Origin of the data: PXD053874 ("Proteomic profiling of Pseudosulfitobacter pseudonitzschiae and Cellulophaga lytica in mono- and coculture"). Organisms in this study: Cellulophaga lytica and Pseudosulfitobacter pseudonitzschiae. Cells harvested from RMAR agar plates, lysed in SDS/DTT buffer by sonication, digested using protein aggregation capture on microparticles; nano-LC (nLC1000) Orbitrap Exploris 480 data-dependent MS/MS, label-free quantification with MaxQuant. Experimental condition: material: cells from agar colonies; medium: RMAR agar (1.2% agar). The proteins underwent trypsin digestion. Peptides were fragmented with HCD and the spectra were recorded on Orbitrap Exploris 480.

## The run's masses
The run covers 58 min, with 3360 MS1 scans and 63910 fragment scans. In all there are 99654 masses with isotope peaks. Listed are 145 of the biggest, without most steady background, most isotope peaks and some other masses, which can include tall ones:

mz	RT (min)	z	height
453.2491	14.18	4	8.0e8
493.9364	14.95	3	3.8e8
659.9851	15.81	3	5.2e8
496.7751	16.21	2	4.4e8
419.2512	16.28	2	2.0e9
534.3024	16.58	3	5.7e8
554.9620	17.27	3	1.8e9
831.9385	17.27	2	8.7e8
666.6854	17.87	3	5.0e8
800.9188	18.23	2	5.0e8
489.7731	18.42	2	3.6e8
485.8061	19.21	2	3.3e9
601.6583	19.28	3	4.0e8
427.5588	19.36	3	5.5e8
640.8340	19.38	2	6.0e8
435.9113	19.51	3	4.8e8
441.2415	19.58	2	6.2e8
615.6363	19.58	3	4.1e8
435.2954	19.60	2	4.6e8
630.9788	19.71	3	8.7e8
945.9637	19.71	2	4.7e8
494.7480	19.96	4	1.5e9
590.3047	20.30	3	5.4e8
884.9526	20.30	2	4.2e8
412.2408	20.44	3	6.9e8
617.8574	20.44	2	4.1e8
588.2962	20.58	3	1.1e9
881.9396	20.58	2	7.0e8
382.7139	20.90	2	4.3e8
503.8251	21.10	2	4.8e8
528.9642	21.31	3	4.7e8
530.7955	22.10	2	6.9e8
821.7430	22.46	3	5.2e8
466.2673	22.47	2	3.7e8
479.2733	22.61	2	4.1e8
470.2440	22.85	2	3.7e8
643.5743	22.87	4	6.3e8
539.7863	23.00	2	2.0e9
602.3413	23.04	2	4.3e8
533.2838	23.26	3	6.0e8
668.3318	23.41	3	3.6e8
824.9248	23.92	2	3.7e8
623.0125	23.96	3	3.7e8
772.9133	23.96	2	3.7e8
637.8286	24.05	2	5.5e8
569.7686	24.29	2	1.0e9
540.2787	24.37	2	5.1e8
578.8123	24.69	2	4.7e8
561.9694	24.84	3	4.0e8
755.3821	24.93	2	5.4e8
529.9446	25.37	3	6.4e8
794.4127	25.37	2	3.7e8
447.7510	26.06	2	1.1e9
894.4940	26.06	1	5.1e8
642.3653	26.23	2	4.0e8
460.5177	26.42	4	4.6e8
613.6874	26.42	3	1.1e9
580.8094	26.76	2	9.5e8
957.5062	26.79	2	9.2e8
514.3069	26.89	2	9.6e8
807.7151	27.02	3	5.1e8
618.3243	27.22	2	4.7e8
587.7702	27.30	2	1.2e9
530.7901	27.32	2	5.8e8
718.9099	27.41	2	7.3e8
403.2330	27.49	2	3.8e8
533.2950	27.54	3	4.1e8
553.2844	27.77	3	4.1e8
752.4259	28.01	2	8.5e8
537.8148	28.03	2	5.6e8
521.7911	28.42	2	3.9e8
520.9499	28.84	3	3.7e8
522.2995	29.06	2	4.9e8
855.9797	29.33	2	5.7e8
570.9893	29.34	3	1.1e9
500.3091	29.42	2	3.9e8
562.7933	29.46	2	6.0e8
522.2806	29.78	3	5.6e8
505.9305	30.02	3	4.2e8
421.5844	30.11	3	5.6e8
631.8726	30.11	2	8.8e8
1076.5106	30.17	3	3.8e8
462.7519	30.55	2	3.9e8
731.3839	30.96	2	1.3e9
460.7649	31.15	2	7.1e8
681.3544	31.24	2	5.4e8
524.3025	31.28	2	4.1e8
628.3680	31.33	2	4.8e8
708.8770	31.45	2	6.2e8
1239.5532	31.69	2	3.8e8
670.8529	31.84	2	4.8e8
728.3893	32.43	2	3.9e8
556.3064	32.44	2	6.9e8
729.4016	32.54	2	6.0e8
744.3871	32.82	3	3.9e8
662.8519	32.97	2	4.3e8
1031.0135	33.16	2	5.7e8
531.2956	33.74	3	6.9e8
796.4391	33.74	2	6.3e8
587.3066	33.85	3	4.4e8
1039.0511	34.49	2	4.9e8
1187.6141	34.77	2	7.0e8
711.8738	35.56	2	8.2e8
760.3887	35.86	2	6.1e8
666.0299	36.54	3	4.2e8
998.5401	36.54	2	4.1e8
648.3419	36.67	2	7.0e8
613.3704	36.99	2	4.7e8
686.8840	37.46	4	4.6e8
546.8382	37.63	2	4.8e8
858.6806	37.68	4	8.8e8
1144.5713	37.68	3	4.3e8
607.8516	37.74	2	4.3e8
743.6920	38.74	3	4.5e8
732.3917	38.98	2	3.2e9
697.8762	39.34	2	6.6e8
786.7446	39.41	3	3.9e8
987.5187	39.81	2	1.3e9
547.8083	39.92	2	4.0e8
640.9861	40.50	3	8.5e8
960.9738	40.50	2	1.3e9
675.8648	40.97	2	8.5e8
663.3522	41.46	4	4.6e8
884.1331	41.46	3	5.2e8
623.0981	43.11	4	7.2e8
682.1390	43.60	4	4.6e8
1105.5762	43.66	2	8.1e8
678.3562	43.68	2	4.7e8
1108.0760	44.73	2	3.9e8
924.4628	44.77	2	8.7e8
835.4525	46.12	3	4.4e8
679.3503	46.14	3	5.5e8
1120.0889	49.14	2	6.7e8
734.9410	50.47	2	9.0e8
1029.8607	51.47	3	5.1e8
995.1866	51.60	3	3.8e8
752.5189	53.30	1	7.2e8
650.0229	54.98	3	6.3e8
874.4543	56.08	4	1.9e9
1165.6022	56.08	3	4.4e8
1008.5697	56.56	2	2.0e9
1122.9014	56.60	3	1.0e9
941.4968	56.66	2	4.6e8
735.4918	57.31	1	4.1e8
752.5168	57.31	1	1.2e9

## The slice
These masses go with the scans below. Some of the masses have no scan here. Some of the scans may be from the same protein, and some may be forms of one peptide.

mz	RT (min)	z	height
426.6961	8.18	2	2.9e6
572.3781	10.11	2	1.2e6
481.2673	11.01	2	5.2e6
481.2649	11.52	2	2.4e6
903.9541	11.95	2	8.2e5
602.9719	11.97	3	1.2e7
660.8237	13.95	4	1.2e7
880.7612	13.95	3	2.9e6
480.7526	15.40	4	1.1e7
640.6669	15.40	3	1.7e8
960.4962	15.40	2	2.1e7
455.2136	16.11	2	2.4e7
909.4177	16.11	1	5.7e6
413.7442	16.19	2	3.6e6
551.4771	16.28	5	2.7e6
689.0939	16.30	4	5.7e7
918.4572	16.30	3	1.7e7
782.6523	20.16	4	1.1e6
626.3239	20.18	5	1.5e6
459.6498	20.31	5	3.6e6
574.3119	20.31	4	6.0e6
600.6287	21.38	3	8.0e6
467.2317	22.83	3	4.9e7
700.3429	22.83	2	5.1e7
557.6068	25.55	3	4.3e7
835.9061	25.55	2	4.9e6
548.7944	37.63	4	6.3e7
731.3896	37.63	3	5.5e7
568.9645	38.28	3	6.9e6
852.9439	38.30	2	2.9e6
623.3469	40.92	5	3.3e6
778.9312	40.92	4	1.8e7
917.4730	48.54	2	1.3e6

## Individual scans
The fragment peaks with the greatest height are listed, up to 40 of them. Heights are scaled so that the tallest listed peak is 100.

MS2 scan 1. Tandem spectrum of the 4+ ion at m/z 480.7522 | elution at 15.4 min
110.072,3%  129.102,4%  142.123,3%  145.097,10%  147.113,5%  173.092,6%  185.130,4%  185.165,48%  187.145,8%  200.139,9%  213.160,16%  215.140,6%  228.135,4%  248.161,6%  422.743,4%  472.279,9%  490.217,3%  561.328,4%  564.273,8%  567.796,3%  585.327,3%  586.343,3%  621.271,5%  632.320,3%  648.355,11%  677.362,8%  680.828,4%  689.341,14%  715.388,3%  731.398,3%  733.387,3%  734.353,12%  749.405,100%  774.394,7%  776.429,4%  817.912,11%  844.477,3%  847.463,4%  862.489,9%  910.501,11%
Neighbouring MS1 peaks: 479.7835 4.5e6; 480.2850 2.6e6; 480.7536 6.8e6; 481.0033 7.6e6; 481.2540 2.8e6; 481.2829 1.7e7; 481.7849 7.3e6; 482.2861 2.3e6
Matched peaks: 147.113 y1 +K, 248.161 y2 +T, 910.501 y8, 567.796 y10++ +SH, 632.320 y11++ +E, 689.341 y12++ +N, 774.394 y14++ +GI, 817.912 y15++ +S, 215.140 b2 +IT, 129.102 y1-H2O, 680.828 y12-NH3++, 187.145 a2, 110.072 imm. H
Assignment: ITASGINESHPHDVTITK
P(correct): 99%
From: Inosine-5'-monophosphate dehydrogenase (guaB, F0RFY9)
Probably co-isolated: VITSTEALK/2 at m/z 481.28, with 213.160 b2, 561.328 y5, 648.355 y6, 749.405 y7, 862.489 y8

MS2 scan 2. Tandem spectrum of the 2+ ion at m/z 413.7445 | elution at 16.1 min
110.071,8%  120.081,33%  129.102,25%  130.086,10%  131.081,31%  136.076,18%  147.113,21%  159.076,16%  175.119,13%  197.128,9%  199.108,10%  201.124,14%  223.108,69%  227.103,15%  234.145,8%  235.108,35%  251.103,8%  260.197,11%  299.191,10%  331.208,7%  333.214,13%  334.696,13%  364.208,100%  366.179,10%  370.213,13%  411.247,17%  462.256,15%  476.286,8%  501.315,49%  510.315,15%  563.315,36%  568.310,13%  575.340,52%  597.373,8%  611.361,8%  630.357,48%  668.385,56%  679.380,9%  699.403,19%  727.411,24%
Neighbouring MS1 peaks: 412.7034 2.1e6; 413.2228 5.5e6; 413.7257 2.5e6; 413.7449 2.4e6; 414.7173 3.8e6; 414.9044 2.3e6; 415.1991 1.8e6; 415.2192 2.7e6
Matched peaks: 175.119 y1 +R, 331.208 y3 +VG, 501.315 y5 +GI, 630.357 y6 +E, 727.411 y7 +P, 364.208 y7++, 197.128 b2 +VP
Assignment: VPEGIVGR
P(correct): 99%
From: Inosine-5'-monophosphate dehydrogenase (guaB, F0RFY9)

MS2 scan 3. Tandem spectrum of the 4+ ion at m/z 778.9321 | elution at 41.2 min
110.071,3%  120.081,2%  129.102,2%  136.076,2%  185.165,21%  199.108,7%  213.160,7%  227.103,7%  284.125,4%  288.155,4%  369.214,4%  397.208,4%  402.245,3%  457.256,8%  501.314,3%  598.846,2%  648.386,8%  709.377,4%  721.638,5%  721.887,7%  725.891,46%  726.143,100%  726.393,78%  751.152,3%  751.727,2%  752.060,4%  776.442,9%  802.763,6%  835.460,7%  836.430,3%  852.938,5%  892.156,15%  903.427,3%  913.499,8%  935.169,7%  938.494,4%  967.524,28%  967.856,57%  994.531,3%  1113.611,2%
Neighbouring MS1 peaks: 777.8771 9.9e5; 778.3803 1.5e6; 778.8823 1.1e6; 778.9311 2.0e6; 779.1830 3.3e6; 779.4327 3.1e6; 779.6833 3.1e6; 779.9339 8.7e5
Matched peaks: 402.245 y4, 501.314 y5 +V, 648.386 y6 +F, 776.442 y7 +Q, 913.499 y8 +H, 457.256 y8++, 1113.611 y10 +SI, 852.938 y15++, 835.460 y22+++, 892.156 y24+++ +GI, 935.169 y25+++ +E, 967.524 y26+++ +P, 725.891 y26++++, 213.160 b2 +LV, 185.165 a2, 284.125 int. PEG, 397.208 int. PEGI, 110.071 imm. H, 120.081 imm. F, 136.076 imm. Y, 726.143 y26++++ isotope, 726.393 y26++++ 2nd isotope, 967.856 y26+++ isotope
Assignment: LVPEGIVGRVPYKGELYESIHQFVGGLR
P(correct): 90%
From: Inosine-5'-monophosphate dehydrogenase (guaB, F0RFY9)

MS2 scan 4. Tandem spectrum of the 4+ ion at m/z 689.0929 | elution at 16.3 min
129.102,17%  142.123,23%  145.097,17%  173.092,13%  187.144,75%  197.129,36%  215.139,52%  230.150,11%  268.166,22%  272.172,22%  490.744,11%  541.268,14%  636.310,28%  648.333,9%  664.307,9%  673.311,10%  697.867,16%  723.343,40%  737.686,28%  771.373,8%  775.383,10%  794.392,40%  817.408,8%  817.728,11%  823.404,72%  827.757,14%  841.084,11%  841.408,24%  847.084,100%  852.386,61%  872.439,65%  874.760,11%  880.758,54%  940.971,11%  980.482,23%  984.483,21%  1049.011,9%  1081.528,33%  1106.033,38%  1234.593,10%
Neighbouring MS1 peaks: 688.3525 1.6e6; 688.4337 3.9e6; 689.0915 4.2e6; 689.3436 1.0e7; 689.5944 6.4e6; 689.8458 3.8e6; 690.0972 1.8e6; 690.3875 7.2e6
Against scan 1, the neutral mass is about 833.36 Da heavier. Shared peaks include scan 1's b2. Shifted by that mass, divided by the ion's charge: scan 1's y1 to 980.482 (y8 here), y2 to 1081.528 (y9 here), y10++ to 984.483 (y17++ here), y11++ to 1049.011 (y18++ here), y12++ to 1106.033 (y19++ here).
Matched peaks: 636.310 y5, 723.343 y6 +S, 852.386 y7 +E, 980.482 y8 +K, 490.744 y8++, 1081.528 y9 +T, 541.268 y9++, 648.333 y11++ +TI, 697.867 y12++ +V, 872.439 y15++ +PHD, 940.971 y16++ +H, 984.483 y17++ +S, 1049.011 y18++ +E, 1106.033 y19++ +N, 737.686 y19+++, 775.383 y20+++ +I, 794.392 y21+++ +G, 1234.593 y22++ +S, 823.404 y22+++, 847.084 y23+++ +A, 880.758 y24+++ +T, 215.139 b2 +IT, 197.129 b2-H2O, 268.166 b3-H2O, 771.373 b15-H2O++, 187.144 a2, 145.097 int. TA-CO, 173.092 int. TA, 230.150 int. TK
Assignment: ITASGINESHPHDVTITKESPNYSR
P(correct): 99%
From: Inosine-5'-monophosphate dehydrogenase (guaB, F0RFY9)

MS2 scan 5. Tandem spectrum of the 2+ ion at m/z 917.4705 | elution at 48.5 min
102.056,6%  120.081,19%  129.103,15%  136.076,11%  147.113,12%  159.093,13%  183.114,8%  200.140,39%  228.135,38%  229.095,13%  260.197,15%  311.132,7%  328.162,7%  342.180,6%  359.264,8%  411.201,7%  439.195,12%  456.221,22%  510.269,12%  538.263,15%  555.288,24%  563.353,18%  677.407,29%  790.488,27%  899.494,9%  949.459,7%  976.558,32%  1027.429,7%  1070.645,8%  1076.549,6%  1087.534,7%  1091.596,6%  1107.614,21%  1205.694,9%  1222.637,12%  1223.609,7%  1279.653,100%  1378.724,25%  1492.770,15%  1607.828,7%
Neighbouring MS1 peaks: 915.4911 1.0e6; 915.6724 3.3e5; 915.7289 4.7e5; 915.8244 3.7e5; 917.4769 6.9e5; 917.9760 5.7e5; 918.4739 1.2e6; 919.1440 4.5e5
Matched peaks: 147.113 y1 +K, 260.197 y2 +L, 359.264 y3 +V, 563.353 y5 +GF, 677.407 y6 +N, 790.488 y7 +L, 976.558 y8 +W, 1107.614 y9 +M, 1222.637 y10 +D, 1279.653 y11 +G, 1378.724 y12 +V, 1492.770 y13 +N, 228.135 b2 +NL, 342.180 b3 +N, 456.221 b4 +N, 555.288 b5 +V, 129.103 y1-H2O, 439.195 b4-NH3, 538.263 b5-NH3, 1027.429 b9-NH3, 200.140 a2, 229.095 int. NN, 328.162 int. NNV, 120.081 imm. F, 159.093 imm. W
Assignment: NLNNVGDMWLNGFVLK
P(correct): 99%
From: Beta-galactosidase (Celly_0427, F0R9E0)

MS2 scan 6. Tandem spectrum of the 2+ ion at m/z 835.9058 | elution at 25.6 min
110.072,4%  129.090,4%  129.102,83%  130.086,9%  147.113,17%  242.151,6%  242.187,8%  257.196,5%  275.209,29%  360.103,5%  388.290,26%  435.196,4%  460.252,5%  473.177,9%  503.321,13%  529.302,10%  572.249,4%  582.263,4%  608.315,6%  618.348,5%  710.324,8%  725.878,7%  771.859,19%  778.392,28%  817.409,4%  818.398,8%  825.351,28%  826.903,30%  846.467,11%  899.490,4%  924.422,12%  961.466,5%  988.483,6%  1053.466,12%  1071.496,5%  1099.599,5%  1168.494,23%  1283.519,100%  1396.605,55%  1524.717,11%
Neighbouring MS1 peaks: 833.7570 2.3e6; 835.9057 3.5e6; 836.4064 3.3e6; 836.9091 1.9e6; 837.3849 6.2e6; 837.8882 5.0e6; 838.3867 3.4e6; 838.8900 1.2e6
Matched peaks: 147.113 y1 +K, 275.209 y2 +K, 388.290 y3 +I, 503.321 y4 +D, 618.348 y5 +D, 846.467 y7 +VE, 778.392 y12++, 435.196 b3 +DRY, 582.263 b4 +F, 710.324 b5 +Q, 825.351 b6 +D, 924.422 b7 +V, 1053.466 b8 +E, 1168.494 b9 +D, 1283.519 b10 +D, 1396.605 b11 +I, 1524.717 b12 +K, 129.102 y1-H2O, 130.086 y1-NH3, 257.196 y2-H2O, 826.903 precursor-H2O++, 242.187 int. IK, 360.103 int. EDD
Assignment: DRYFQDVEDDIKK
P(correct): 99%
From: Inosine-5'-monophosphate dehydrogenase (guaB, F0RFY9)
Probably co-isolated: GYHDVTVDIAAPVEGK/2 at m/z 835.92, with 473.177 b4, 529.302 y5, 572.249 b5, 899.490 y9, 1099.599 y11

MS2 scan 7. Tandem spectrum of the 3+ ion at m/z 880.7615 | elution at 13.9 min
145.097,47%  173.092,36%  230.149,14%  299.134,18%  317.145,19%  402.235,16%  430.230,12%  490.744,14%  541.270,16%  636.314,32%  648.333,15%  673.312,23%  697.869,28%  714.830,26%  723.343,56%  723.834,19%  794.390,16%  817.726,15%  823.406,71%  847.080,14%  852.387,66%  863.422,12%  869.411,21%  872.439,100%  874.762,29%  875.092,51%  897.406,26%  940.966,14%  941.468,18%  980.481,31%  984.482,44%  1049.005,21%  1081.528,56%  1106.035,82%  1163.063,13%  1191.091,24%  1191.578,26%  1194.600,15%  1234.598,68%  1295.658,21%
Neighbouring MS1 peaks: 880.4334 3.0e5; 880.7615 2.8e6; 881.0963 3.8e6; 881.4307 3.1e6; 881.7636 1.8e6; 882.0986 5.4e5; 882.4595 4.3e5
Relative to scan 4, the neutral mass is about 113.08 Da lighter. The peaks in common include that scan's y15++, y16++, y17++, y18++, y19++, y21+++, y22++ and y23+++.
Matched peaks: 636.314 y5, 723.343 y6 +S, 852.387 y7 +E, 980.481 y8 +K, 490.744 y8++, 1081.528 y9 +T, 541.270 y9++, 1194.600 y10 +I, 1295.658 y11 +T, 648.333 y11++, 697.869 y12++ +V, 872.439 y15++ +PHD, 940.966 y16++ +H, 984.482 y17++ +S, 1049.005 y18++ +E, 1106.035 y19++ +N, 1191.091 y21++ +GI, 794.390 y21+++, 1234.598 y22++ +S, 847.080 y23+++ +A, 173.092 b2 +TA, 317.145 b4 +SG, 430.230 b5 +I, 673.312 b7 +NE, 897.406 b9 +SH, 723.834 b14++, 299.134 b4-H2O, 714.830 b14-H2O++, 145.097 a2, 402.235 a5, 869.411 a9, 874.762 precursor-H2O+++, 875.092 precursor-NH3+++, 230.149 int. TK, 941.468 y16++ isotope
Assignment: TASGINESHPHDVTITKESPNYSR
P(correct): 99%
From: Inosine-5'-monophosphate dehydrogenase (guaB, F0RFY9)

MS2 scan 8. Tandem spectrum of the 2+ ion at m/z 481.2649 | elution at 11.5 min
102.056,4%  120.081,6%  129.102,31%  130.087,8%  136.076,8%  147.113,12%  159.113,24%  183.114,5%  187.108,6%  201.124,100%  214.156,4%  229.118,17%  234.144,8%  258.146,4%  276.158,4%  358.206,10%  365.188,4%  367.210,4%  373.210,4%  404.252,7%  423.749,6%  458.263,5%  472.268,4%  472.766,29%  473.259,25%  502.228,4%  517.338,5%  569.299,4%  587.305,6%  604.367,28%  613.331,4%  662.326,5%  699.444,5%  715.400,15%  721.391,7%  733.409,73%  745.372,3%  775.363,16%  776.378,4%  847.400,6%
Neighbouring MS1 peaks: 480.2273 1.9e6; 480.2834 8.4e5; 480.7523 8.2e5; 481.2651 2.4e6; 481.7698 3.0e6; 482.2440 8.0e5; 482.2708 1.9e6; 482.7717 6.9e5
Matched peaks: 147.113 y1 +K, 276.158 y2 +E, 404.252 y3 +K, 517.338 y4 +L, 604.367 y5 +S, 733.409 y6 +E, 367.210 y6++, 423.749 y7++ +I, 229.118 b2 +DI, 129.102 y1-H2O, 130.087 y1-NH3, 258.146 y2-H2O, 715.400 y6-H2O, 358.206 y6-H2O++, 201.124 a2, 458.263 int. ESLK, 102.056 imm. E
Assignment: DIESLKEK
P(correct): 99%
From: Inosine-5'-monophosphate dehydrogenase (guaB, F0RFY9)

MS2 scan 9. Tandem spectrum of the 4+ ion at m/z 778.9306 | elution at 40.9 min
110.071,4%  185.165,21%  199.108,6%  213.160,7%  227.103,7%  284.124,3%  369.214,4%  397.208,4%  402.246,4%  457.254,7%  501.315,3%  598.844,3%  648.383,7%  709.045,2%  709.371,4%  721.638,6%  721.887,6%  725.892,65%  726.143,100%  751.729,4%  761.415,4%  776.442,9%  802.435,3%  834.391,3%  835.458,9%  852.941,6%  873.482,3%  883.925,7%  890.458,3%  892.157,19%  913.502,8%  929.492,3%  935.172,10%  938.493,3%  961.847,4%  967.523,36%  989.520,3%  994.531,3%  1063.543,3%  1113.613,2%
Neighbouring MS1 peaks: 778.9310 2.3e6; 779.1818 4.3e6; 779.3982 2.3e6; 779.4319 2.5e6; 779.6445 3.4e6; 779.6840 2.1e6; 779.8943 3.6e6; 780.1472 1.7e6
The same precursor as scan 3 and at about the same time. The peaks in common include that scan's y8++, y10, y15++, y22+++, y24+++, y25+++, y26+++ and y26++++.
Matched peaks: 402.246 y4, 501.315 y5 +V, 648.383 y6 +F, 776.442 y7 +Q, 913.502 y8 +H, 457.254 y8++, 1113.613 y10 +SI, 852.941 y15++, 802.435 y21+++, 835.458 y22+++ +V, 892.157 y24+++ +GI, 935.172 y25+++ +E, 967.523 y26+++ +P, 725.892 y26++++, 213.160 b2 +LV, 989.520 y17-H2O++, 185.165 a2, 284.124 int. PEG, 397.208 int. PEGI, 110.071 imm. H, 726.143 y26++++ isotope
Assignment: LVPEGIVGRVPYKGELYESIHQFVGGLR
P(correct): 90%
From: Inosine-5'-monophosphate dehydrogenase (guaB, F0RFY9)

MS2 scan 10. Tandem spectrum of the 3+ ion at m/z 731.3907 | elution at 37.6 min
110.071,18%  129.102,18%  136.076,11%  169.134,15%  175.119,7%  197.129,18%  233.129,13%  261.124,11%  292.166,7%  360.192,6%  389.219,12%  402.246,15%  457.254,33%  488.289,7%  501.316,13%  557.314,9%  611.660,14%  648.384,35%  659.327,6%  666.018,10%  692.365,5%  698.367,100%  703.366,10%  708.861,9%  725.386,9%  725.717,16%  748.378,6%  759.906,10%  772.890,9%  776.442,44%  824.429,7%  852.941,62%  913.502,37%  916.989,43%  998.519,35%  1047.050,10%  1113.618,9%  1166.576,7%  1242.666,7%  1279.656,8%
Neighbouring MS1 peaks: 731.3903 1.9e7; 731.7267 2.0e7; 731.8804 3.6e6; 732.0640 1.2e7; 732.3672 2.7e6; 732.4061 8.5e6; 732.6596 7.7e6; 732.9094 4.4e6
Relative to scan 9, the neutral mass is about 920.54 Da lighter. Recurring here: that scan's y4, y5, y6, y7, y8, y8++, y10 and y15++.
Matched peaks: 175.119 y1 +R, 402.246 y4 +GGL, 501.316 y5 +V, 648.384 y6 +F, 776.442 y7 +Q, 913.502 y8 +H, 457.254 y8++, 1113.618 y10 +SI, 557.314 y10++, 1242.666 y11 +E, 703.366 y12++ +Y, 759.906 y13++ +L, 824.429 y14++ +E, 852.941 y15++ +G, 916.989 y16++ +K, 611.660 y16+++, 998.519 y17++ +Y, 666.018 y17+++, 1047.050 y18++ +P, 698.367 y18+++, 197.129 b2 +VP, 360.192 b3 +Y, 488.289 b4 +K, 1166.576 b10, 1279.656 b11 +I, 708.861 b12++ +H, 772.890 b13++ +Q, 169.134 a2, 725.386 precursor-H2O+++, 725.717 precursor-NH3+++, 233.129 int. PY-CO, 261.124 int. PY, 292.166 int. YK, 389.219 int. PYK, 110.071 imm. H, 136.076 imm. Y
Assignment: VPYKGELYESIHQFVGGLR
P(correct): 99%
From: Inosine-5'-monophosphate dehydrogenase (guaB, F0RFY9)

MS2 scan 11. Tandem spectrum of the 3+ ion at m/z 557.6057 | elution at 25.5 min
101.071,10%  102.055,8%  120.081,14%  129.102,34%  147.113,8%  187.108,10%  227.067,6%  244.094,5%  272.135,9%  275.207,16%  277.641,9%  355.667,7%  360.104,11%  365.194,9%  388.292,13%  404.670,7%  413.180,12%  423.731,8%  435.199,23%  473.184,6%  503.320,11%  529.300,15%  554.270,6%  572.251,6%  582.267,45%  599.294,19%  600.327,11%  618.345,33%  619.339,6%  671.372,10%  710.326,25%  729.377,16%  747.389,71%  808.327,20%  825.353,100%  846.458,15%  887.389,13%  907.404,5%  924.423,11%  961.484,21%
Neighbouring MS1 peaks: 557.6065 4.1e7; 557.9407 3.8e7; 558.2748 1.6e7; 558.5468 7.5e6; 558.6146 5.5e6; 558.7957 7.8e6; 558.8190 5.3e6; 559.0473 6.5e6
The same neutral mass as scan 6, in a different charge state and at about the same time. Shared peaks include scan 6's b6, b7, y1, y2, y3, y4, y5 and y7.
Matched peaks: 147.113 y1 +K, 275.207 y2 +K, 388.292 y3 +I, 503.320 y4 +D, 618.345 y5 +D, 747.389 y6 +E, 846.458 y7 +V, 423.731 y7++, 961.484 y8 +D, 272.135 b2 +DR, 435.199 b3 +Y, 582.267 b4 +F, 710.326 b5 +Q, 355.667 b5++, 825.353 b6 +D, 413.180 b6++, 924.423 b7 +V, 129.102 y1-H2O, 729.377 y6-H2O, 365.194 y6-H2O++, 808.327 b6-NH3, 404.670 b6-NH3++, 907.404 b7-NH3, 554.270 a4, 244.094 int. QD, 360.104 int. EDD, 101.071 imm. Q, 102.055 imm. E, 120.081 imm. F
Assignment: DRYFQDVEDDIKK
P(correct): 99%
From: Inosine-5'-monophosphate dehydrogenase (guaB, F0RFY9)
Probably co-isolated: GYHDVTVDIAAPVEGK/3 at m/z 557.62, with 529.300 y5, 572.251 b5, 671.372 y7, 887.389 b8

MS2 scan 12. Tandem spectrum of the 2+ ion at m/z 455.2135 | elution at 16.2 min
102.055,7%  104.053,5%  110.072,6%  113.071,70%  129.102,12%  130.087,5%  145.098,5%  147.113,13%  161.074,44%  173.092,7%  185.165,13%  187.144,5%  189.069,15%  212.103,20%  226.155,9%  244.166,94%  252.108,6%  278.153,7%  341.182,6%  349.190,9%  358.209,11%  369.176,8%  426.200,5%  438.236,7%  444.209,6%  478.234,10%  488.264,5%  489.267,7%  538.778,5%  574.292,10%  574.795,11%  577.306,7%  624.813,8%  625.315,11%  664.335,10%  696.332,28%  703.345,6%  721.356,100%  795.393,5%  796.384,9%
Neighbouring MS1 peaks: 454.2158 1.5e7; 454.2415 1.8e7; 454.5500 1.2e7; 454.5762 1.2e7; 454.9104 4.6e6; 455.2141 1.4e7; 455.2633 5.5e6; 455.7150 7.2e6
Matched peaks: 147.113 y1 +K, 278.153 y2 +M, 349.190 y3 +A, 478.234 y4 +E, 577.306 y5 +V, 664.335 y6 +S, 721.356 y7 +G, 189.069 b2 +GM, 129.102 y1-H2O, 130.087 y1-NH3, 703.345 y7-H2O, 161.074 a2, 102.055 imm. E, 104.053 imm. M
Assignment: GMGSVEAMK
P(correct): 99%
From: Inosine-5'-monophosphate dehydrogenase (guaB, F0RFY9)

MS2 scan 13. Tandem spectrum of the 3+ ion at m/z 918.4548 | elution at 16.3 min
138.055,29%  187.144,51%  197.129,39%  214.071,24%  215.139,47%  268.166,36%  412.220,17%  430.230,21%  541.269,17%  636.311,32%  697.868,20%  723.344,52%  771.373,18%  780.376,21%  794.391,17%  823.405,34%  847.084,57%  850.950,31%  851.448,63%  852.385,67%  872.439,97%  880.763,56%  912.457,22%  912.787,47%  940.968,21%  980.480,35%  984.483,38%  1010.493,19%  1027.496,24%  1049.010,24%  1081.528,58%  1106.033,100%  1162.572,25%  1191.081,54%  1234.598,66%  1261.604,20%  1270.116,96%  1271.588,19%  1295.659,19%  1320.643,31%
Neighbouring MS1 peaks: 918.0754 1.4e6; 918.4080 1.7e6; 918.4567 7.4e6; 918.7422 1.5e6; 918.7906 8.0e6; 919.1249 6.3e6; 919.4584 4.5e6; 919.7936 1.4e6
The same neutral mass as scan 4, at another charge and at about the same time. The peaks in common include scan 4's y16++, y17++, y18++, y19++, y22++, y22+++, y23+++ and y24+++.
Matched peaks: 636.311 y5, 723.344 y6 +S, 852.385 y7 +E, 980.480 y8 +K, 1081.528 y9 +T, 541.269 y9++, 1295.659 y11 +TI, 697.868 y12++ +V, 872.439 y15++ +PHD, 940.968 y16++ +H, 984.483 y17++ +S, 1049.010 y18++ +E, 1106.033 y19++ +N, 1162.572 y20++ +I, 1191.081 y21++ +G, 1234.598 y22++ +S, 823.405 y22+++, 1270.116 y23++ +A, 847.084 y23+++, 1320.643 y24++ +T, 880.763 y24+++, 215.139 b2 +IT, 430.230 b5 +ASG, 1010.493 b10, 780.376 b15++, 1261.604 y23-NH3++, 197.129 b2-H2O, 268.166 b3-H2O, 412.220 b5-H2O, 771.373 b15-H2O++, 187.144 a2, 912.457 precursor-H2O+++, 912.787 precursor-NH3+++
Assignment: ITASGINESHPHDVTITKESPNYSR
P(correct): 99%
From: Inosine-5'-monophosphate dehydrogenase (guaB, F0RFY9)

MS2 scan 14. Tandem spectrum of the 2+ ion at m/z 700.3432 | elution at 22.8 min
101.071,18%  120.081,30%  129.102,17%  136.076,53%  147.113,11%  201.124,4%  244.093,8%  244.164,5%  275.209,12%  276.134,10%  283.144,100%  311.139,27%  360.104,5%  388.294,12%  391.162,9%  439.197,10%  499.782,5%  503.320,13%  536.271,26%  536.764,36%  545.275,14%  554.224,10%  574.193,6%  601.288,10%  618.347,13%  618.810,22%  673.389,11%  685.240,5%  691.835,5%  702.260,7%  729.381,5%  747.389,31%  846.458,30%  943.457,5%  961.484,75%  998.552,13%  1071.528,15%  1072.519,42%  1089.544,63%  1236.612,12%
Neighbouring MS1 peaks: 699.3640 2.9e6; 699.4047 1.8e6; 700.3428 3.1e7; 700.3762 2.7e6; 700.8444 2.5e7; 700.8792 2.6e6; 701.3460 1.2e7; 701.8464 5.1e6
Compared with scan 11, the neutral mass is about 271.12 Da lighter. The peaks in common include that scan's y1, y2, y3, y4, y5, y6, y7 and y8. Moved by the same mass: scan 11's b4 to 311.139 (b2 here), b5 to 439.197 (b3 here), b6 to 554.224 (b4 here).
Matched peaks: 147.113 y1 +K, 275.209 y2 +K, 388.294 y3 +I, 503.320 y4 +D, 618.347 y5 +D, 747.389 y6 +E, 846.458 y7 +V, 961.484 y8 +D, 1089.544 y9 +Q, 545.275 y9++, 1236.612 y10 +F, 618.810 y10++, 311.139 b2 +YF, 439.197 b3 +Q, 554.224 b4 +D, 129.102 y1-H2O, 729.381 y6-H2O, 1071.528 y9-H2O, 1072.519 y9-NH3, 536.271 y9-H2O++, 536.764 y9-NH3++, 283.144 a2, 691.835 precursor-NH3++, 244.093 int. QD, 276.134 int. FQ, 360.104 int. EDD, 391.162 int. FQD, 101.071 imm. Q, 120.081 imm. F, 136.076 imm. Y
Assignment: YFQDVEDDIKK
P(correct): 99%
From: Inosine-5'-monophosphate dehydrogenase (guaB, F0RFY9)

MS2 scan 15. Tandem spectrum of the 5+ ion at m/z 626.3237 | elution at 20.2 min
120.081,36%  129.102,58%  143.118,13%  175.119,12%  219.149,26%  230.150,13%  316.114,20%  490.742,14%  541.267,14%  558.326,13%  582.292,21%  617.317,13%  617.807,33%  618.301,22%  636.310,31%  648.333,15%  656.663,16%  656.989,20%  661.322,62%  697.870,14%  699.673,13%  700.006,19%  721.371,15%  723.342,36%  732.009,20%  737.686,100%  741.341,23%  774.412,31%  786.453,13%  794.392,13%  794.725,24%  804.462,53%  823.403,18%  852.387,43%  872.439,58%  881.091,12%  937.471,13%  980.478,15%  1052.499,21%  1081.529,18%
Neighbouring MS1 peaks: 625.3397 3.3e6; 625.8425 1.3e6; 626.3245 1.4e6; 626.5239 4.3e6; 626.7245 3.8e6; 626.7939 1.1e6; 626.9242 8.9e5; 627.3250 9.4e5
Against scan 13, this peptide measures about 374.24 Da heavier. The peaks in common include that scan's y6, y7, y8, y9, y9++, y12++, y15++ and y22+++. Moved by the same mass: that scan's b5 to 804.462 (b8 here).
Matched peaks: 175.119 y1 +R, 636.310 y5, 723.342 y6 +S, 852.387 y7 +E, 980.478 y8 +K, 490.742 y8++, 1081.529 y9 +T, 541.267 y9++, 648.333 y11++ +TI, 697.870 y12++ +V, 872.439 y15++ +PHD, 656.663 y17+++ +SH, 699.673 y18+++ +E, 737.686 y19+++ +N, 794.392 y21+++ +GI, 823.403 y22+++ +S, 804.462 b8, 618.301 y5-H2O, 786.453 b8-H2O, 219.149 a2, 230.150 int. TK, 120.081 imm. F, 700.006 y18+++ isotope, 794.725 y21+++ isotope
Assignment: FVKITASGINESHPHDVTITKESPNYSR
P(correct): 99%
From: Inosine-5'-monophosphate dehydrogenase (guaB, F0RFY9)

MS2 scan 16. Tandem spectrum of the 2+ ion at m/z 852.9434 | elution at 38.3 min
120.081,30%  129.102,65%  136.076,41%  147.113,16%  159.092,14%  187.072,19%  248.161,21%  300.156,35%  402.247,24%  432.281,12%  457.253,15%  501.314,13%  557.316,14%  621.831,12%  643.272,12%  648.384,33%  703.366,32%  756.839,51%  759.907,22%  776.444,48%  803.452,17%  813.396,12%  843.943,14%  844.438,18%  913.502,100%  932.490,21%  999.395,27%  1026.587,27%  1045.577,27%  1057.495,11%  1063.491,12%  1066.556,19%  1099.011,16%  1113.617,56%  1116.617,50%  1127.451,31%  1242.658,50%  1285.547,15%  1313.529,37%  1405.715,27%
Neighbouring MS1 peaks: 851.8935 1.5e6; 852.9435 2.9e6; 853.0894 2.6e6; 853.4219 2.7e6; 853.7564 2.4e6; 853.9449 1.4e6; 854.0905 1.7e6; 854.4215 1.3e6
Relative to scan 10, this peptide measures about 487.28 Da lighter. Shared peaks include scan 10's y7, y8, y8++, y10, y10++, y11, y12++ and y13++.
Matched peaks: 402.247 y4, 501.314 y5 +V, 648.384 y6 +F, 776.444 y7 +Q, 913.502 y8 +H, 457.253 y8++, 1026.587 y9 +I, 1113.617 y10 +S, 557.316 y10++, 1242.658 y11 +E, 621.831 y11++, 1405.715 y12 +Y, 703.366 y12++, 759.907 y13++ +L, 187.072 b2 +GE, 300.156 b3 +L, 1057.495 b9, 843.943 precursor-H2O++, 120.081 imm. F, 136.076 imm. Y, 844.438 precursor-H2O++ isotope
Assignment: GELYESIHQFVGGLR
P(correct): 99%
From: Inosine-5'-monophosphate dehydrogenase (guaB, F0RFY9)
Probably co-isolated: YGFDGMRGDQWKALELEEALTK/3 at m/z 853.09, with 147.113 y1, 248.161 y2, 432.281 y4, 803.452 y7, 932.490 y8, 999.395 b9, 1045.577 y9, 1116.617 y10

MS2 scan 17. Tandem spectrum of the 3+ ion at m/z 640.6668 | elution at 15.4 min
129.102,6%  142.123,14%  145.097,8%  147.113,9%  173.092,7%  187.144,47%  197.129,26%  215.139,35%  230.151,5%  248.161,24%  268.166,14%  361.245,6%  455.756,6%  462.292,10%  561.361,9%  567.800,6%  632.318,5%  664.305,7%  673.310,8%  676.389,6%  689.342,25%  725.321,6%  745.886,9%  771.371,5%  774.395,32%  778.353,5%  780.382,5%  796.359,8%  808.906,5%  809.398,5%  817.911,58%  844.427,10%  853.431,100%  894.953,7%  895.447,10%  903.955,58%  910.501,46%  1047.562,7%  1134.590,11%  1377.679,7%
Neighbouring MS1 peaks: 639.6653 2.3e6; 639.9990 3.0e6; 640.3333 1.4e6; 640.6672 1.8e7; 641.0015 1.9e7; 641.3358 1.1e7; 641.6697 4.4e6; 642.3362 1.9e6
The same neutral mass as scan 1, at another charge and at about the same time. Recurring here: scan 1's y1, y2, y8, y10++, y11++, y12++, y14++ and y15++.
Matched peaks: 147.113 y1 +K, 248.161 y2 +T, 361.245 y3 +I, 462.292 y4 +T, 561.361 y5 +V, 676.389 y6 +D, 910.501 y8 +PH, 455.756 y8++, 1047.562 y9 +H, 1134.590 y10 +S, 567.800 y10++, 632.318 y11++ +E, 1377.679 y12 +N, 689.342 y12++, 745.886 y13++ +I, 774.395 y14++ +G, 817.911 y15++ +S, 853.431 y16++ +A, 903.955 y17++ +T, 215.139 b2 +IT, 780.382 b15++, 129.102 y1-H2O, 230.151 y2-H2O, 808.906 y15-H2O++, 809.398 y15-NH3++, 844.427 y16-H2O++, 894.953 y17-H2O++, 895.447 y17-NH3++, 197.129 b2-H2O, 268.166 b3-H2O, 771.371 b15-H2O++, 187.144 a2, 145.097 int. TA-CO, 173.092 int. TA
Assignment: ITASGINESHPHDVTITK
P(correct): 99%
From: Inosine-5'-monophosphate dehydrogenase (guaB, F0RFY9)

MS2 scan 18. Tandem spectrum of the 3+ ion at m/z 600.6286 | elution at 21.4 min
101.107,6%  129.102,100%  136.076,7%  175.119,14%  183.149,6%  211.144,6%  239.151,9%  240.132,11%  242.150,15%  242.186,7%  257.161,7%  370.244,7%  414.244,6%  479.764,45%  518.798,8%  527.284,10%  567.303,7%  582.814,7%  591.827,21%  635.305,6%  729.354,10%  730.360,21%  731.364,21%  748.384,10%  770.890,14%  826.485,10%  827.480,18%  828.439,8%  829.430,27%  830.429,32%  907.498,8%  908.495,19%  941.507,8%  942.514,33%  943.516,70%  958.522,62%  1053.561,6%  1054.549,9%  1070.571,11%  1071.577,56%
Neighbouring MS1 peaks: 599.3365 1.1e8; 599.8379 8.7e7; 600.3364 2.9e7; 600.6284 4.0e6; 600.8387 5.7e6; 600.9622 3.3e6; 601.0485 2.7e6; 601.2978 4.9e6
Matched peaks: 770.890 y14++, 129.102 y1-H2O, 943.516 y8-H2O, 101.107 imm. K, 136.076 imm. Y
Assignment: AGMGYCGAKDIESLKEK
P(correct): 60%
Runners-up: none of these [40%]
From: Inosine-5'-monophosphate dehydrogenase (guaB, F0RFY9), if the peptide is right

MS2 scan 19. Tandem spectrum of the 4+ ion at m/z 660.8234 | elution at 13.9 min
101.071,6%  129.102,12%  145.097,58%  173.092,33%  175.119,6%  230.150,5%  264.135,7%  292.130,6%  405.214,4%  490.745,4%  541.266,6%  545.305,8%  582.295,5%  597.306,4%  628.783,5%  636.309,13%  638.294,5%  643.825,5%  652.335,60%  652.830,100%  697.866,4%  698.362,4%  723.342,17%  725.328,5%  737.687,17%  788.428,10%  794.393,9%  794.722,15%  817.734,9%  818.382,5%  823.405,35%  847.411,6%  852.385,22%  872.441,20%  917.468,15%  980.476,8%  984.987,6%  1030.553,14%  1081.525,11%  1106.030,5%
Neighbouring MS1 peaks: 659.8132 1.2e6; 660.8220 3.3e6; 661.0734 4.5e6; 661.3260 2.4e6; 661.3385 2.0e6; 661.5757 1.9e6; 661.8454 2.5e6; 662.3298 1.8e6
Same neutral mass as scan 7, at another charge and at about the same time. Recurring here: scan 7's y8, y8++, y9, y9++, y12++, y15++, y19++ and y21+++.
Matched peaks: 175.119 y1 +R, 636.309 y5, 723.342 y6 +S, 852.385 y7 +E, 980.476 y8 +K, 490.745 y8++, 1081.525 y9 +T, 541.266 y9++, 697.866 y12++ +VTI, 872.441 y15++ +PHD, 1106.030 y19++, 737.687 y19+++, 794.393 y21+++ +GI, 823.405 y22+++ +S, 173.092 b2 +TA, 145.097 a2, 230.150 int. TK, 698.362 y12++ isotope, 794.722 y21+++ isotope
Assignment: TASGINESHPHDVTITKESPNYSR
P(correct): 90%
From: Inosine-5'-monophosphate dehydrogenase (guaB, F0RFY9)

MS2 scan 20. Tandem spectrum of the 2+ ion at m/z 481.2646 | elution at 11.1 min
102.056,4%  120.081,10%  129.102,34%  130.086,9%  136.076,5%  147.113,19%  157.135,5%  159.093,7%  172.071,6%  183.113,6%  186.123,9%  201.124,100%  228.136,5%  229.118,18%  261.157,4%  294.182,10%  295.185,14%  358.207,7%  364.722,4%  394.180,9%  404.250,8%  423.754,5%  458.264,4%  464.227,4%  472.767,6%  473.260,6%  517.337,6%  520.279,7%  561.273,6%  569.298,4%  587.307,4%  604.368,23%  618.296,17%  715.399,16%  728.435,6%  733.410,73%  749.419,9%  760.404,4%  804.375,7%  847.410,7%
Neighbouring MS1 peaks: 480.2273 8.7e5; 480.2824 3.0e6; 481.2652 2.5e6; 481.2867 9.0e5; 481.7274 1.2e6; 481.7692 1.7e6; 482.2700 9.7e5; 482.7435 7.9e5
Same precursor as scan 8 and at about the same time. Recurring here: scan 8's b2, y1, y3, y4, y5, y6 and y7++.
Matched peaks: 147.113 y1 +K, 404.250 y3 +KE, 517.337 y4 +L, 604.368 y5 +S, 733.410 y6 +E, 423.754 y7++ +I, 229.118 b2 +DI, 129.102 y1-H2O, 130.086 y1-NH3, 715.399 y6-H2O, 358.207 y6-H2O++, 201.124 a2, 458.264 int. ESLK, 102.056 imm. E
Assignment: DIESLKEK
P(correct): 99%
From: Inosine-5'-monophosphate dehydrogenase (guaB, F0RFY9)

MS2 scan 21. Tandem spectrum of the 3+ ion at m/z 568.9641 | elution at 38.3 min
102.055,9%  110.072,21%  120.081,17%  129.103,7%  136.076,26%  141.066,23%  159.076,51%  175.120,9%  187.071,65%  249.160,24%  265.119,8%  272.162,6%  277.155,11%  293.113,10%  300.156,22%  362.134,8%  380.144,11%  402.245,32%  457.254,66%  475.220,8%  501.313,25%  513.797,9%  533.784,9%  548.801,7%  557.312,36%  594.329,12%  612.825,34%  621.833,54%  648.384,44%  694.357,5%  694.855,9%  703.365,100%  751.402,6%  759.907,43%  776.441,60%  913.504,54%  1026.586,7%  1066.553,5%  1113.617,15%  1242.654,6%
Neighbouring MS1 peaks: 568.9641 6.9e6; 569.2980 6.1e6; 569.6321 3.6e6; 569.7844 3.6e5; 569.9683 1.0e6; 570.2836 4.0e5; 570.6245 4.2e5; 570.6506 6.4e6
Same neutral mass as scan 16, at another charge and at about the same time. The peaks in common include scan 16's y8++, y9, y10, y10++, y11, y11++, y12++ and y13++.
Matched peaks: 175.120 y1 +R, 402.245 y4 +GGL, 501.313 y5 +V, 648.384 y6 +F, 776.441 y7 +Q, 913.504 y8 +H, 457.254 y8++, 1026.586 y9 +I, 513.797 y9++, 1113.617 y10 +S, 557.312 y10++, 1242.654 y11 +E, 621.833 y11++, 703.365 y12++ +Y, 759.907 y13++ +L, 187.071 b2 +GE, 300.156 b3 +L, 548.801 y10-NH3++, 612.825 y11-H2O++, 694.357 y12-H2O++, 694.855 y12-NH3++, 159.076 a2, 272.162 a3, 249.160 int. LY-CO, 265.119 int. YE-CO, 277.155 int. LY, 293.113 int. YE, 362.134 int. YES-H2O, 380.144 int. YES, 102.055 imm. E, 110.072 imm. H, 120.081 imm. F, 136.076 imm. Y
Assignment: GELYESIHQFVGGLR
P(correct): 99%
From: Inosine-5'-monophosphate dehydrogenase (guaB, F0RFY9)

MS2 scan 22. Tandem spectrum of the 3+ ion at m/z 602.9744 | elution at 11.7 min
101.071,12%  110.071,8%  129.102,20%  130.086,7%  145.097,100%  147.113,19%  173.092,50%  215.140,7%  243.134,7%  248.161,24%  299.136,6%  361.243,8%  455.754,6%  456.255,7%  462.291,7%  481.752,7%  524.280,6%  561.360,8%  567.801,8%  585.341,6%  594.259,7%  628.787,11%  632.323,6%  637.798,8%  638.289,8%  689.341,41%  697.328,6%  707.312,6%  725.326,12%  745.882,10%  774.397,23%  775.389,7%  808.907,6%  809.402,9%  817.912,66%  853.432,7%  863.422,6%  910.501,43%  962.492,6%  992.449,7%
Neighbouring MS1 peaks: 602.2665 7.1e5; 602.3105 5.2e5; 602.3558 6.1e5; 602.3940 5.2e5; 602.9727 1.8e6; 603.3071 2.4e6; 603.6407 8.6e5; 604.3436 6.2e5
Against scan 17, this peptide measures about 113.08 Da lighter. Shared peaks include scan 17's y8++, y10++, y11++, y12++, y13++, y14++, y15++ and y16++.
Matched peaks: 147.113 y1 +K, 248.161 y2 +T, 361.243 y3 +I, 462.291 y4 +T, 561.360 y5 +V, 910.501 y8 +PHD, 455.754 y8++, 524.280 y9++ +H, 567.801 y10++ +S, 632.323 y11++ +E, 689.341 y12++ +N, 745.882 y13++ +I, 774.397 y14++ +G, 817.912 y15++ +S, 853.432 y16++ +A, 173.092 b2 +TA, 129.102 y1-H2O, 130.086 y1-NH3, 808.907 y15-H2O++, 809.402 y15-NH3++, 299.136 b4-H2O, 145.097 a2, 215.140 int. TI, 110.071 imm. H, 456.255 y8++ isotope
Assignment: TASGINESHPHDVTITK
P(correct): 99%
From: Inosine-5'-monophosphate dehydrogenase (guaB, F0RFY9)

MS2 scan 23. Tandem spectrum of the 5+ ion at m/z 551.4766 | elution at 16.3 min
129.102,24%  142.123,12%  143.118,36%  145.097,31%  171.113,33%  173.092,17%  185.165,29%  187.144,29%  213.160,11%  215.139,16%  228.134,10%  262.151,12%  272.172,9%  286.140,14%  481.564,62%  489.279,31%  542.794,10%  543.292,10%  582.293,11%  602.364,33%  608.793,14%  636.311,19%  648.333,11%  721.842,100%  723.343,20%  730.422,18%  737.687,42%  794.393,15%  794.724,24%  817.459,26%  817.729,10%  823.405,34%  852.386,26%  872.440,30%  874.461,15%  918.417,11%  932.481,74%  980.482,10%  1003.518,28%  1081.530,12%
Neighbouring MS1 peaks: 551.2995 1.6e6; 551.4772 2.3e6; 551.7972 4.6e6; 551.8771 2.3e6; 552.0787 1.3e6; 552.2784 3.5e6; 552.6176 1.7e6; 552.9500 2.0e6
Same neutral mass as scan 13, in a different charge state and at about the same time. The peaks in common include that scan's b2, y5, y6, y7, y8, y9, y15++ and y22+++.
Matched peaks: 262.151 y2 +SR, 636.311 y5 +PNY, 723.343 y6 +S, 852.386 y7 +E, 980.482 y8 +K, 1081.530 y9 +T, 648.333 y11++ +TI, 872.440 y15++, 737.687 y19+++, 794.393 y21+++ +GI, 823.405 y22+++ +S, 215.139 b2 +IT, 187.144 a2, 794.724 y21+++ isotope
Assignment: ITASGINESHPHDVTITKESPNYSR
P(correct): 99%
From: Inosine-5'-monophosphate dehydrogenase (guaB, F0RFY9)

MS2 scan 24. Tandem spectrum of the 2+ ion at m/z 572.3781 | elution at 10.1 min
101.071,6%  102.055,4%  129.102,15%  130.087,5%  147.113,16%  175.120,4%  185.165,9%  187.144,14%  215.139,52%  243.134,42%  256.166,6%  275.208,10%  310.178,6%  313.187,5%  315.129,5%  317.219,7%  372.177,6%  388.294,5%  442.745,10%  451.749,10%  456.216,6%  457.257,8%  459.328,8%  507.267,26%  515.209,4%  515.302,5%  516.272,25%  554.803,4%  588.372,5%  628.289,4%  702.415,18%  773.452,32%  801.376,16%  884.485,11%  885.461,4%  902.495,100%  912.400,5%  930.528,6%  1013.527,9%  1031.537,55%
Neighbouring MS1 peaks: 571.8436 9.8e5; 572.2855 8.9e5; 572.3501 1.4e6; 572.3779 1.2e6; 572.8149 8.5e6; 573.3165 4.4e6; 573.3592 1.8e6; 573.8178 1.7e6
Matched peaks: 147.113 y1 +K, 317.219 y3 +GL, 215.139 b2 +IT, 129.102 y1-H2O, 130.087 y1-NH3, 187.144 a2
Assignment: ITITAKAKGLK
P(correct): 35%
Runners-up: none of these [65%]
From: Beta-galactosidase (Celly_0427, F0R9E0), if the peptide is right
Probably co-isolated: IEEANEALKK/2 at m/z 572.82, with 243.134 b2, 275.208 y2, 372.177 b3, 388.294 y3, 459.328 y4, 588.372 y5, 702.415 y6, 773.452 y7, 902.495 y8, 1031.537 y9

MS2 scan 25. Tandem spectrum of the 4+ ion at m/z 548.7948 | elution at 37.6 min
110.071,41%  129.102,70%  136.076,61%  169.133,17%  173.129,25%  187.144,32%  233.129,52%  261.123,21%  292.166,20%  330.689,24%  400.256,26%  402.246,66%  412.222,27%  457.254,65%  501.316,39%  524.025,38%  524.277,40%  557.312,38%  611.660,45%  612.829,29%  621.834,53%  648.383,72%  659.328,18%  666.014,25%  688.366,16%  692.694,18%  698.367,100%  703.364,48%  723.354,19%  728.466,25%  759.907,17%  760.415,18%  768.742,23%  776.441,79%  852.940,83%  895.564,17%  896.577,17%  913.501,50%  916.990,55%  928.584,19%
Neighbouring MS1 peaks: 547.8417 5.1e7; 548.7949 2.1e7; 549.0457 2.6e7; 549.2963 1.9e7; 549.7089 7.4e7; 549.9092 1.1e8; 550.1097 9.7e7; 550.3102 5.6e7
Same neutral mass as scan 10, in a different charge state and at about the same time. Shared peaks include scan 10's y10++, y12++, y13++, y15++, y16++, y16+++, y17+++ and y18+++.
Matched peaks: 402.246 y4, 501.316 y5 +V, 648.383 y6 +F, 776.441 y7 +Q, 913.501 y8 +H, 457.254 y8++, 557.312 y10++ +SI, 621.834 y11++ +E, 703.364 y12++ +Y, 759.907 y13++ +L, 852.940 y15++ +GE, 916.990 y16++ +K, 611.660 y16+++, 666.014 y17+++ +Y, 698.367 y18+++ +P, 524.025 y18++++, 612.829 y11-H2O++, 169.133 a2, 233.129 int. PY-CO, 261.123 int. PY, 292.166 int. YK, 688.366 int. PYKGEL, 110.071 imm. H, 136.076 imm. Y, 524.277 y18++++ isotope, 760.415 y13++ isotope
Assignment: VPYKGELYESIHQFVGGLR
P(correct): 99%
From: Inosine-5'-monophosphate dehydrogenase (guaB, F0RFY9)

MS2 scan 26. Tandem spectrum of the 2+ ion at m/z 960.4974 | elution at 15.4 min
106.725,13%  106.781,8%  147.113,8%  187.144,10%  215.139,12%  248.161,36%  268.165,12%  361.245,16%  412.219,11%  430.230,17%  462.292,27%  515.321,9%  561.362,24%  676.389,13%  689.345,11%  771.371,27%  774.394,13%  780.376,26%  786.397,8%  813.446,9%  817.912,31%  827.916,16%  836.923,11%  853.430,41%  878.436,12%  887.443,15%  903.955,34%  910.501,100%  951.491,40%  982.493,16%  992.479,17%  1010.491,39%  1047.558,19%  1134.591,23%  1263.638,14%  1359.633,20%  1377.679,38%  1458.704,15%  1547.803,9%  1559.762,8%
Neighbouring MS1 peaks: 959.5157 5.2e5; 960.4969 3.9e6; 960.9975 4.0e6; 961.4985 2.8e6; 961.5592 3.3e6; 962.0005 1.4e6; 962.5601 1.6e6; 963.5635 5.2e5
Same neutral mass as scan 1, in a different charge state and at about the same time. The peaks in common include that scan's b2, y1, y2, y8, y12++, y14++ and y15++.
Matched peaks: 147.113 y1 +K, 248.161 y2 +T, 361.245 y3 +I, 462.292 y4 +T, 561.362 y5 +V, 676.389 y6 +D, 813.446 y7 +H, 910.501 y8 +P, 1047.558 y9 +H, 1134.591 y10 +S, 1263.638 y11 +E, 1377.679 y12 +N, 689.345 y12++, 774.394 y14++ +GI, 817.912 y15++ +S, 853.430 y16++ +A, 903.955 y17++ +T, 215.139 b2 +IT, 430.230 b5 +ASG, 786.397 b8 +INE, 1010.491 b10 +SH, 1359.633 b13 +PHD, 1458.704 b14 +V, 780.376 b15++ +T, 836.923 b16++ +I, 887.443 b17++ +T, 268.165 b3-H2O, 412.219 b5-H2O, 992.479 b10-H2O, 771.371 b15-H2O++, 827.916 b16-H2O++, 878.436 b17-H2O++, 187.144 a2, 982.493 a10, 951.491 precursor-H2O++
Assignment: ITASGINESHPHDVTITK
P(correct): 99%
From: Inosine-5'-monophosphate dehydrogenase (guaB, F0RFY9)

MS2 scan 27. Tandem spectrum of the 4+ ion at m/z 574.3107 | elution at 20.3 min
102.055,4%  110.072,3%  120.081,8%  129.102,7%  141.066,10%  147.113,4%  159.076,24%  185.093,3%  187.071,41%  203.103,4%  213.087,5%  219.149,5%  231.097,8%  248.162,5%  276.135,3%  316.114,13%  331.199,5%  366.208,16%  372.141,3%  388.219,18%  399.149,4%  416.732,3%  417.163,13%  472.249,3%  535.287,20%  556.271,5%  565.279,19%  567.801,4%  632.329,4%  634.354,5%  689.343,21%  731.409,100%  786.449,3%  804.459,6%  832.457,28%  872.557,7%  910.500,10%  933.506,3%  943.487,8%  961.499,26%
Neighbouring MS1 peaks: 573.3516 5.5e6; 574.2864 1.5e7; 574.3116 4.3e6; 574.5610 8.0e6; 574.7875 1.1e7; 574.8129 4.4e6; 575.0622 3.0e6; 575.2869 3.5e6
Against scan 26, the neutral mass is about 374.23 Da heavier. Recurring here: that scan's y1, y2, y8 and y12++. Moved by the same mass: that scan's b5 to 804.459 (b8 here).
Matched peaks: 147.113 y1 +K, 248.162 y2 +T, 910.500 y8, 567.801 y10++ +SH, 632.329 y11++ +E, 689.343 y12++ +N, 804.459 b8, 129.102 y1-H2O, 786.449 b8-H2O, 219.149 a2, 102.055 imm. E, 110.072 imm. H, 120.081 imm. F
Assignment: FVKITASGINESHPHDVTITK
P(correct): 90%
From: Inosine-5'-monophosphate dehydrogenase (guaB, F0RFY9)
Probably co-isolated: GEETPVFGPSK/2 at m/z 574.28, with 187.071 b2, 316.114 b3, 331.199 y3, 388.219 y4, 417.163 b4, 535.287 y5, 634.354 y6, 731.409 y7, 832.457 y8, 961.499 y9

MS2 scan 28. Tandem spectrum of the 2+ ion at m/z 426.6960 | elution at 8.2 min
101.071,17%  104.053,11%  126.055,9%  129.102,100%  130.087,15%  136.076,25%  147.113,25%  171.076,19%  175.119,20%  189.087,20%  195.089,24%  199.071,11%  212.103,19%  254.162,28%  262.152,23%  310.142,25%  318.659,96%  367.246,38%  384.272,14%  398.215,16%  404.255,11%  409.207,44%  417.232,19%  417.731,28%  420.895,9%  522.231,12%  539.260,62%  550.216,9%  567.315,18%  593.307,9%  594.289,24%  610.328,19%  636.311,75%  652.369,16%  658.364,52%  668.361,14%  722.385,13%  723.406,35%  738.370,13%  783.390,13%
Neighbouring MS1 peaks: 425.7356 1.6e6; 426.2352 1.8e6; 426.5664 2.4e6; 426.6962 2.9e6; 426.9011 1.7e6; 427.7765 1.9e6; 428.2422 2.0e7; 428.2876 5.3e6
Matched peaks: 175.119 y1 +R, 262.152 y2 +S, 539.260 y4 +NY, 636.311 y5 +P, 318.659 y5++, 522.231 y4-NH3, 310.142 y5-NH3++, 199.071 b2-H2O, 189.087 a2, 136.076 imm. Y
Assignment: ESPNYSR
P(correct): 80%
Runners-up: none of these [20%]
From: Inosine-5'-monophosphate dehydrogenase (guaB, F0RFY9), if the peptide is right
Probably co-isolated: RPLQDTYKEK/3 at m/z 426.57, with 147.113 y1, 254.162 b2, 367.246 b3, 567.315 y4, 610.328 b5, 668.361 y5, 783.390 y6

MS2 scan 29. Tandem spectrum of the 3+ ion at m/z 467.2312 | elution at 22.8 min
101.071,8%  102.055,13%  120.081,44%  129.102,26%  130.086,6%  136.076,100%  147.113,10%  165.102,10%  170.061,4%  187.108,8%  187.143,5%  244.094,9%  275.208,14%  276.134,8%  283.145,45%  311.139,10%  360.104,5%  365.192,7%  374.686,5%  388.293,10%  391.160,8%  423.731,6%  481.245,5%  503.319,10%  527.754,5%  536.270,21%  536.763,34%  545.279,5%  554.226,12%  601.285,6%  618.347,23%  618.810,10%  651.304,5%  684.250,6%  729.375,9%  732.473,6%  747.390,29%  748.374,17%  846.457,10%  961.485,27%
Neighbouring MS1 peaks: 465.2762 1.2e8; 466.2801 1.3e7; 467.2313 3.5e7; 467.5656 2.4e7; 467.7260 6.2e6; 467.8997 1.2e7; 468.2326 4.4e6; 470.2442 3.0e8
Same neutral mass as scan 14, at another charge and at about the same time. Shared peaks include scan 14's y3, y4, y5, y6, y7, y8, y9++ and y10++.
Matched peaks: 147.113 y1 +K, 275.208 y2 +K, 388.293 y3 +I, 503.319 y4 +D, 618.347 y5 +D, 747.390 y6 +E, 846.457 y7 +V, 423.731 y7++, 961.485 y8 +D, 481.245 y8++, 545.279 y9++ +Q, 618.810 y10++ +F, 311.139 b2 +YF, 554.226 b4 +QD, 129.102 y1-H2O, 130.086 y1-NH3, 729.375 y6-H2O, 365.192 y6-H2O++, 536.270 y9-H2O++, 536.763 y9-NH3++, 283.145 a2, 244.094 int. QD, 276.134 int. FQ, 360.104 int. EDD, 391.160 int. FQD, 101.071 imm. Q, 102.055 imm. E, 120.081 imm. F, 136.076 imm. Y
Assignment: YFQDVEDDIKK
P(correct): 99%
From: Inosine-5'-monophosphate dehydrogenase (guaB, F0RFY9)

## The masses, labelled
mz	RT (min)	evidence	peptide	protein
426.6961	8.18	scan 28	ESPNYSR (uncertain)	guaB, if the peptide is right
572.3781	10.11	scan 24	ITITAKAKGLK (only a guess)	Beta-galactosidase (F0R9E0), if the peptide is right
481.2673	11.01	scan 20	DIESLKEK	guaB
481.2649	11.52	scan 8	DIESLKEK	guaB
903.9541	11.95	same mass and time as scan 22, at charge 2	TASGINESHPHDVTITK	guaB
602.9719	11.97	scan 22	TASGINESHPHDVTITK	guaB
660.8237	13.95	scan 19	TASGINESHPHDVTITKESPNYSR	guaB
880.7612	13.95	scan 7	TASGINESHPHDVTITKESPNYSR	guaB
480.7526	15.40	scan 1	ITASGINESHPHDVTITK	guaB
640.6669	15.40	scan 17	ITASGINESHPHDVTITK	guaB
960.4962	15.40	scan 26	ITASGINESHPHDVTITK	guaB
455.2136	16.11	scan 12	GMGSVEAMK	guaB
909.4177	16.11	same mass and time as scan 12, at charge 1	GMGSVEAMK	guaB
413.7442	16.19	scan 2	VPEGIVGR	guaB
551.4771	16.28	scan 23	ITASGINESHPHDVTITKESPNYSR	guaB
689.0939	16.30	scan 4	ITASGINESHPHDVTITKESPNYSR	guaB
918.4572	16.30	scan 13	ITASGINESHPHDVTITKESPNYSR	guaB
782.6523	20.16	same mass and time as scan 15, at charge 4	FVKITASGINESHPHDVTITKESPNYSR	guaB
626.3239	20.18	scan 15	FVKITASGINESHPHDVTITKESPNYSR	guaB
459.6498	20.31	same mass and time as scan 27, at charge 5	FVKITASGINESHPHDVTITK	guaB
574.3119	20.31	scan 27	FVKITASGINESHPHDVTITK	guaB
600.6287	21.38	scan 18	AGMGYCGAKDIESLKEK (uncertain)	guaB, if the peptide is right
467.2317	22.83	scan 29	YFQDVEDDIKK	guaB
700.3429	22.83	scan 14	YFQDVEDDIKK	guaB
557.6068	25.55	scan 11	DRYFQDVEDDIKK	guaB
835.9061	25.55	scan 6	DRYFQDVEDDIKK	guaB
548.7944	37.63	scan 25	VPYKGELYESIHQFVGGLR	guaB
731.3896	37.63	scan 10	VPYKGELYESIHQFVGGLR	guaB
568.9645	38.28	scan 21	GELYESIHQFVGGLR	guaB
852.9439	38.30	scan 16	GELYESIHQFVGGLR	guaB
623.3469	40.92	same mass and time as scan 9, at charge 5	LVPEGIVGRVPYKGELYESIHQFVGGLR	guaB
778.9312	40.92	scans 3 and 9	LVPEGIVGRVPYKGELYESIHQFVGGLR	guaB
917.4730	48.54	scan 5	NLNNVGDMWLNGFVLK	Beta-galactosidase (F0R9E0)

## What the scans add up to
- Scans 1, 2, 3, 4, 6, 7, 8, 9, 10, 11, 12, 13, 14, 15, 16, 17, 19, 20, 21, 22, 23, 25, 26, 27 and 29: 14 peptides of Inosine-5'-monophosphate dehydrogenase (guaB, F0RFY9). These scans cover residues 390-398, 403-443, 453-460 and 463-490 of its 490 residues. Scans 18 and 28 may belong here too.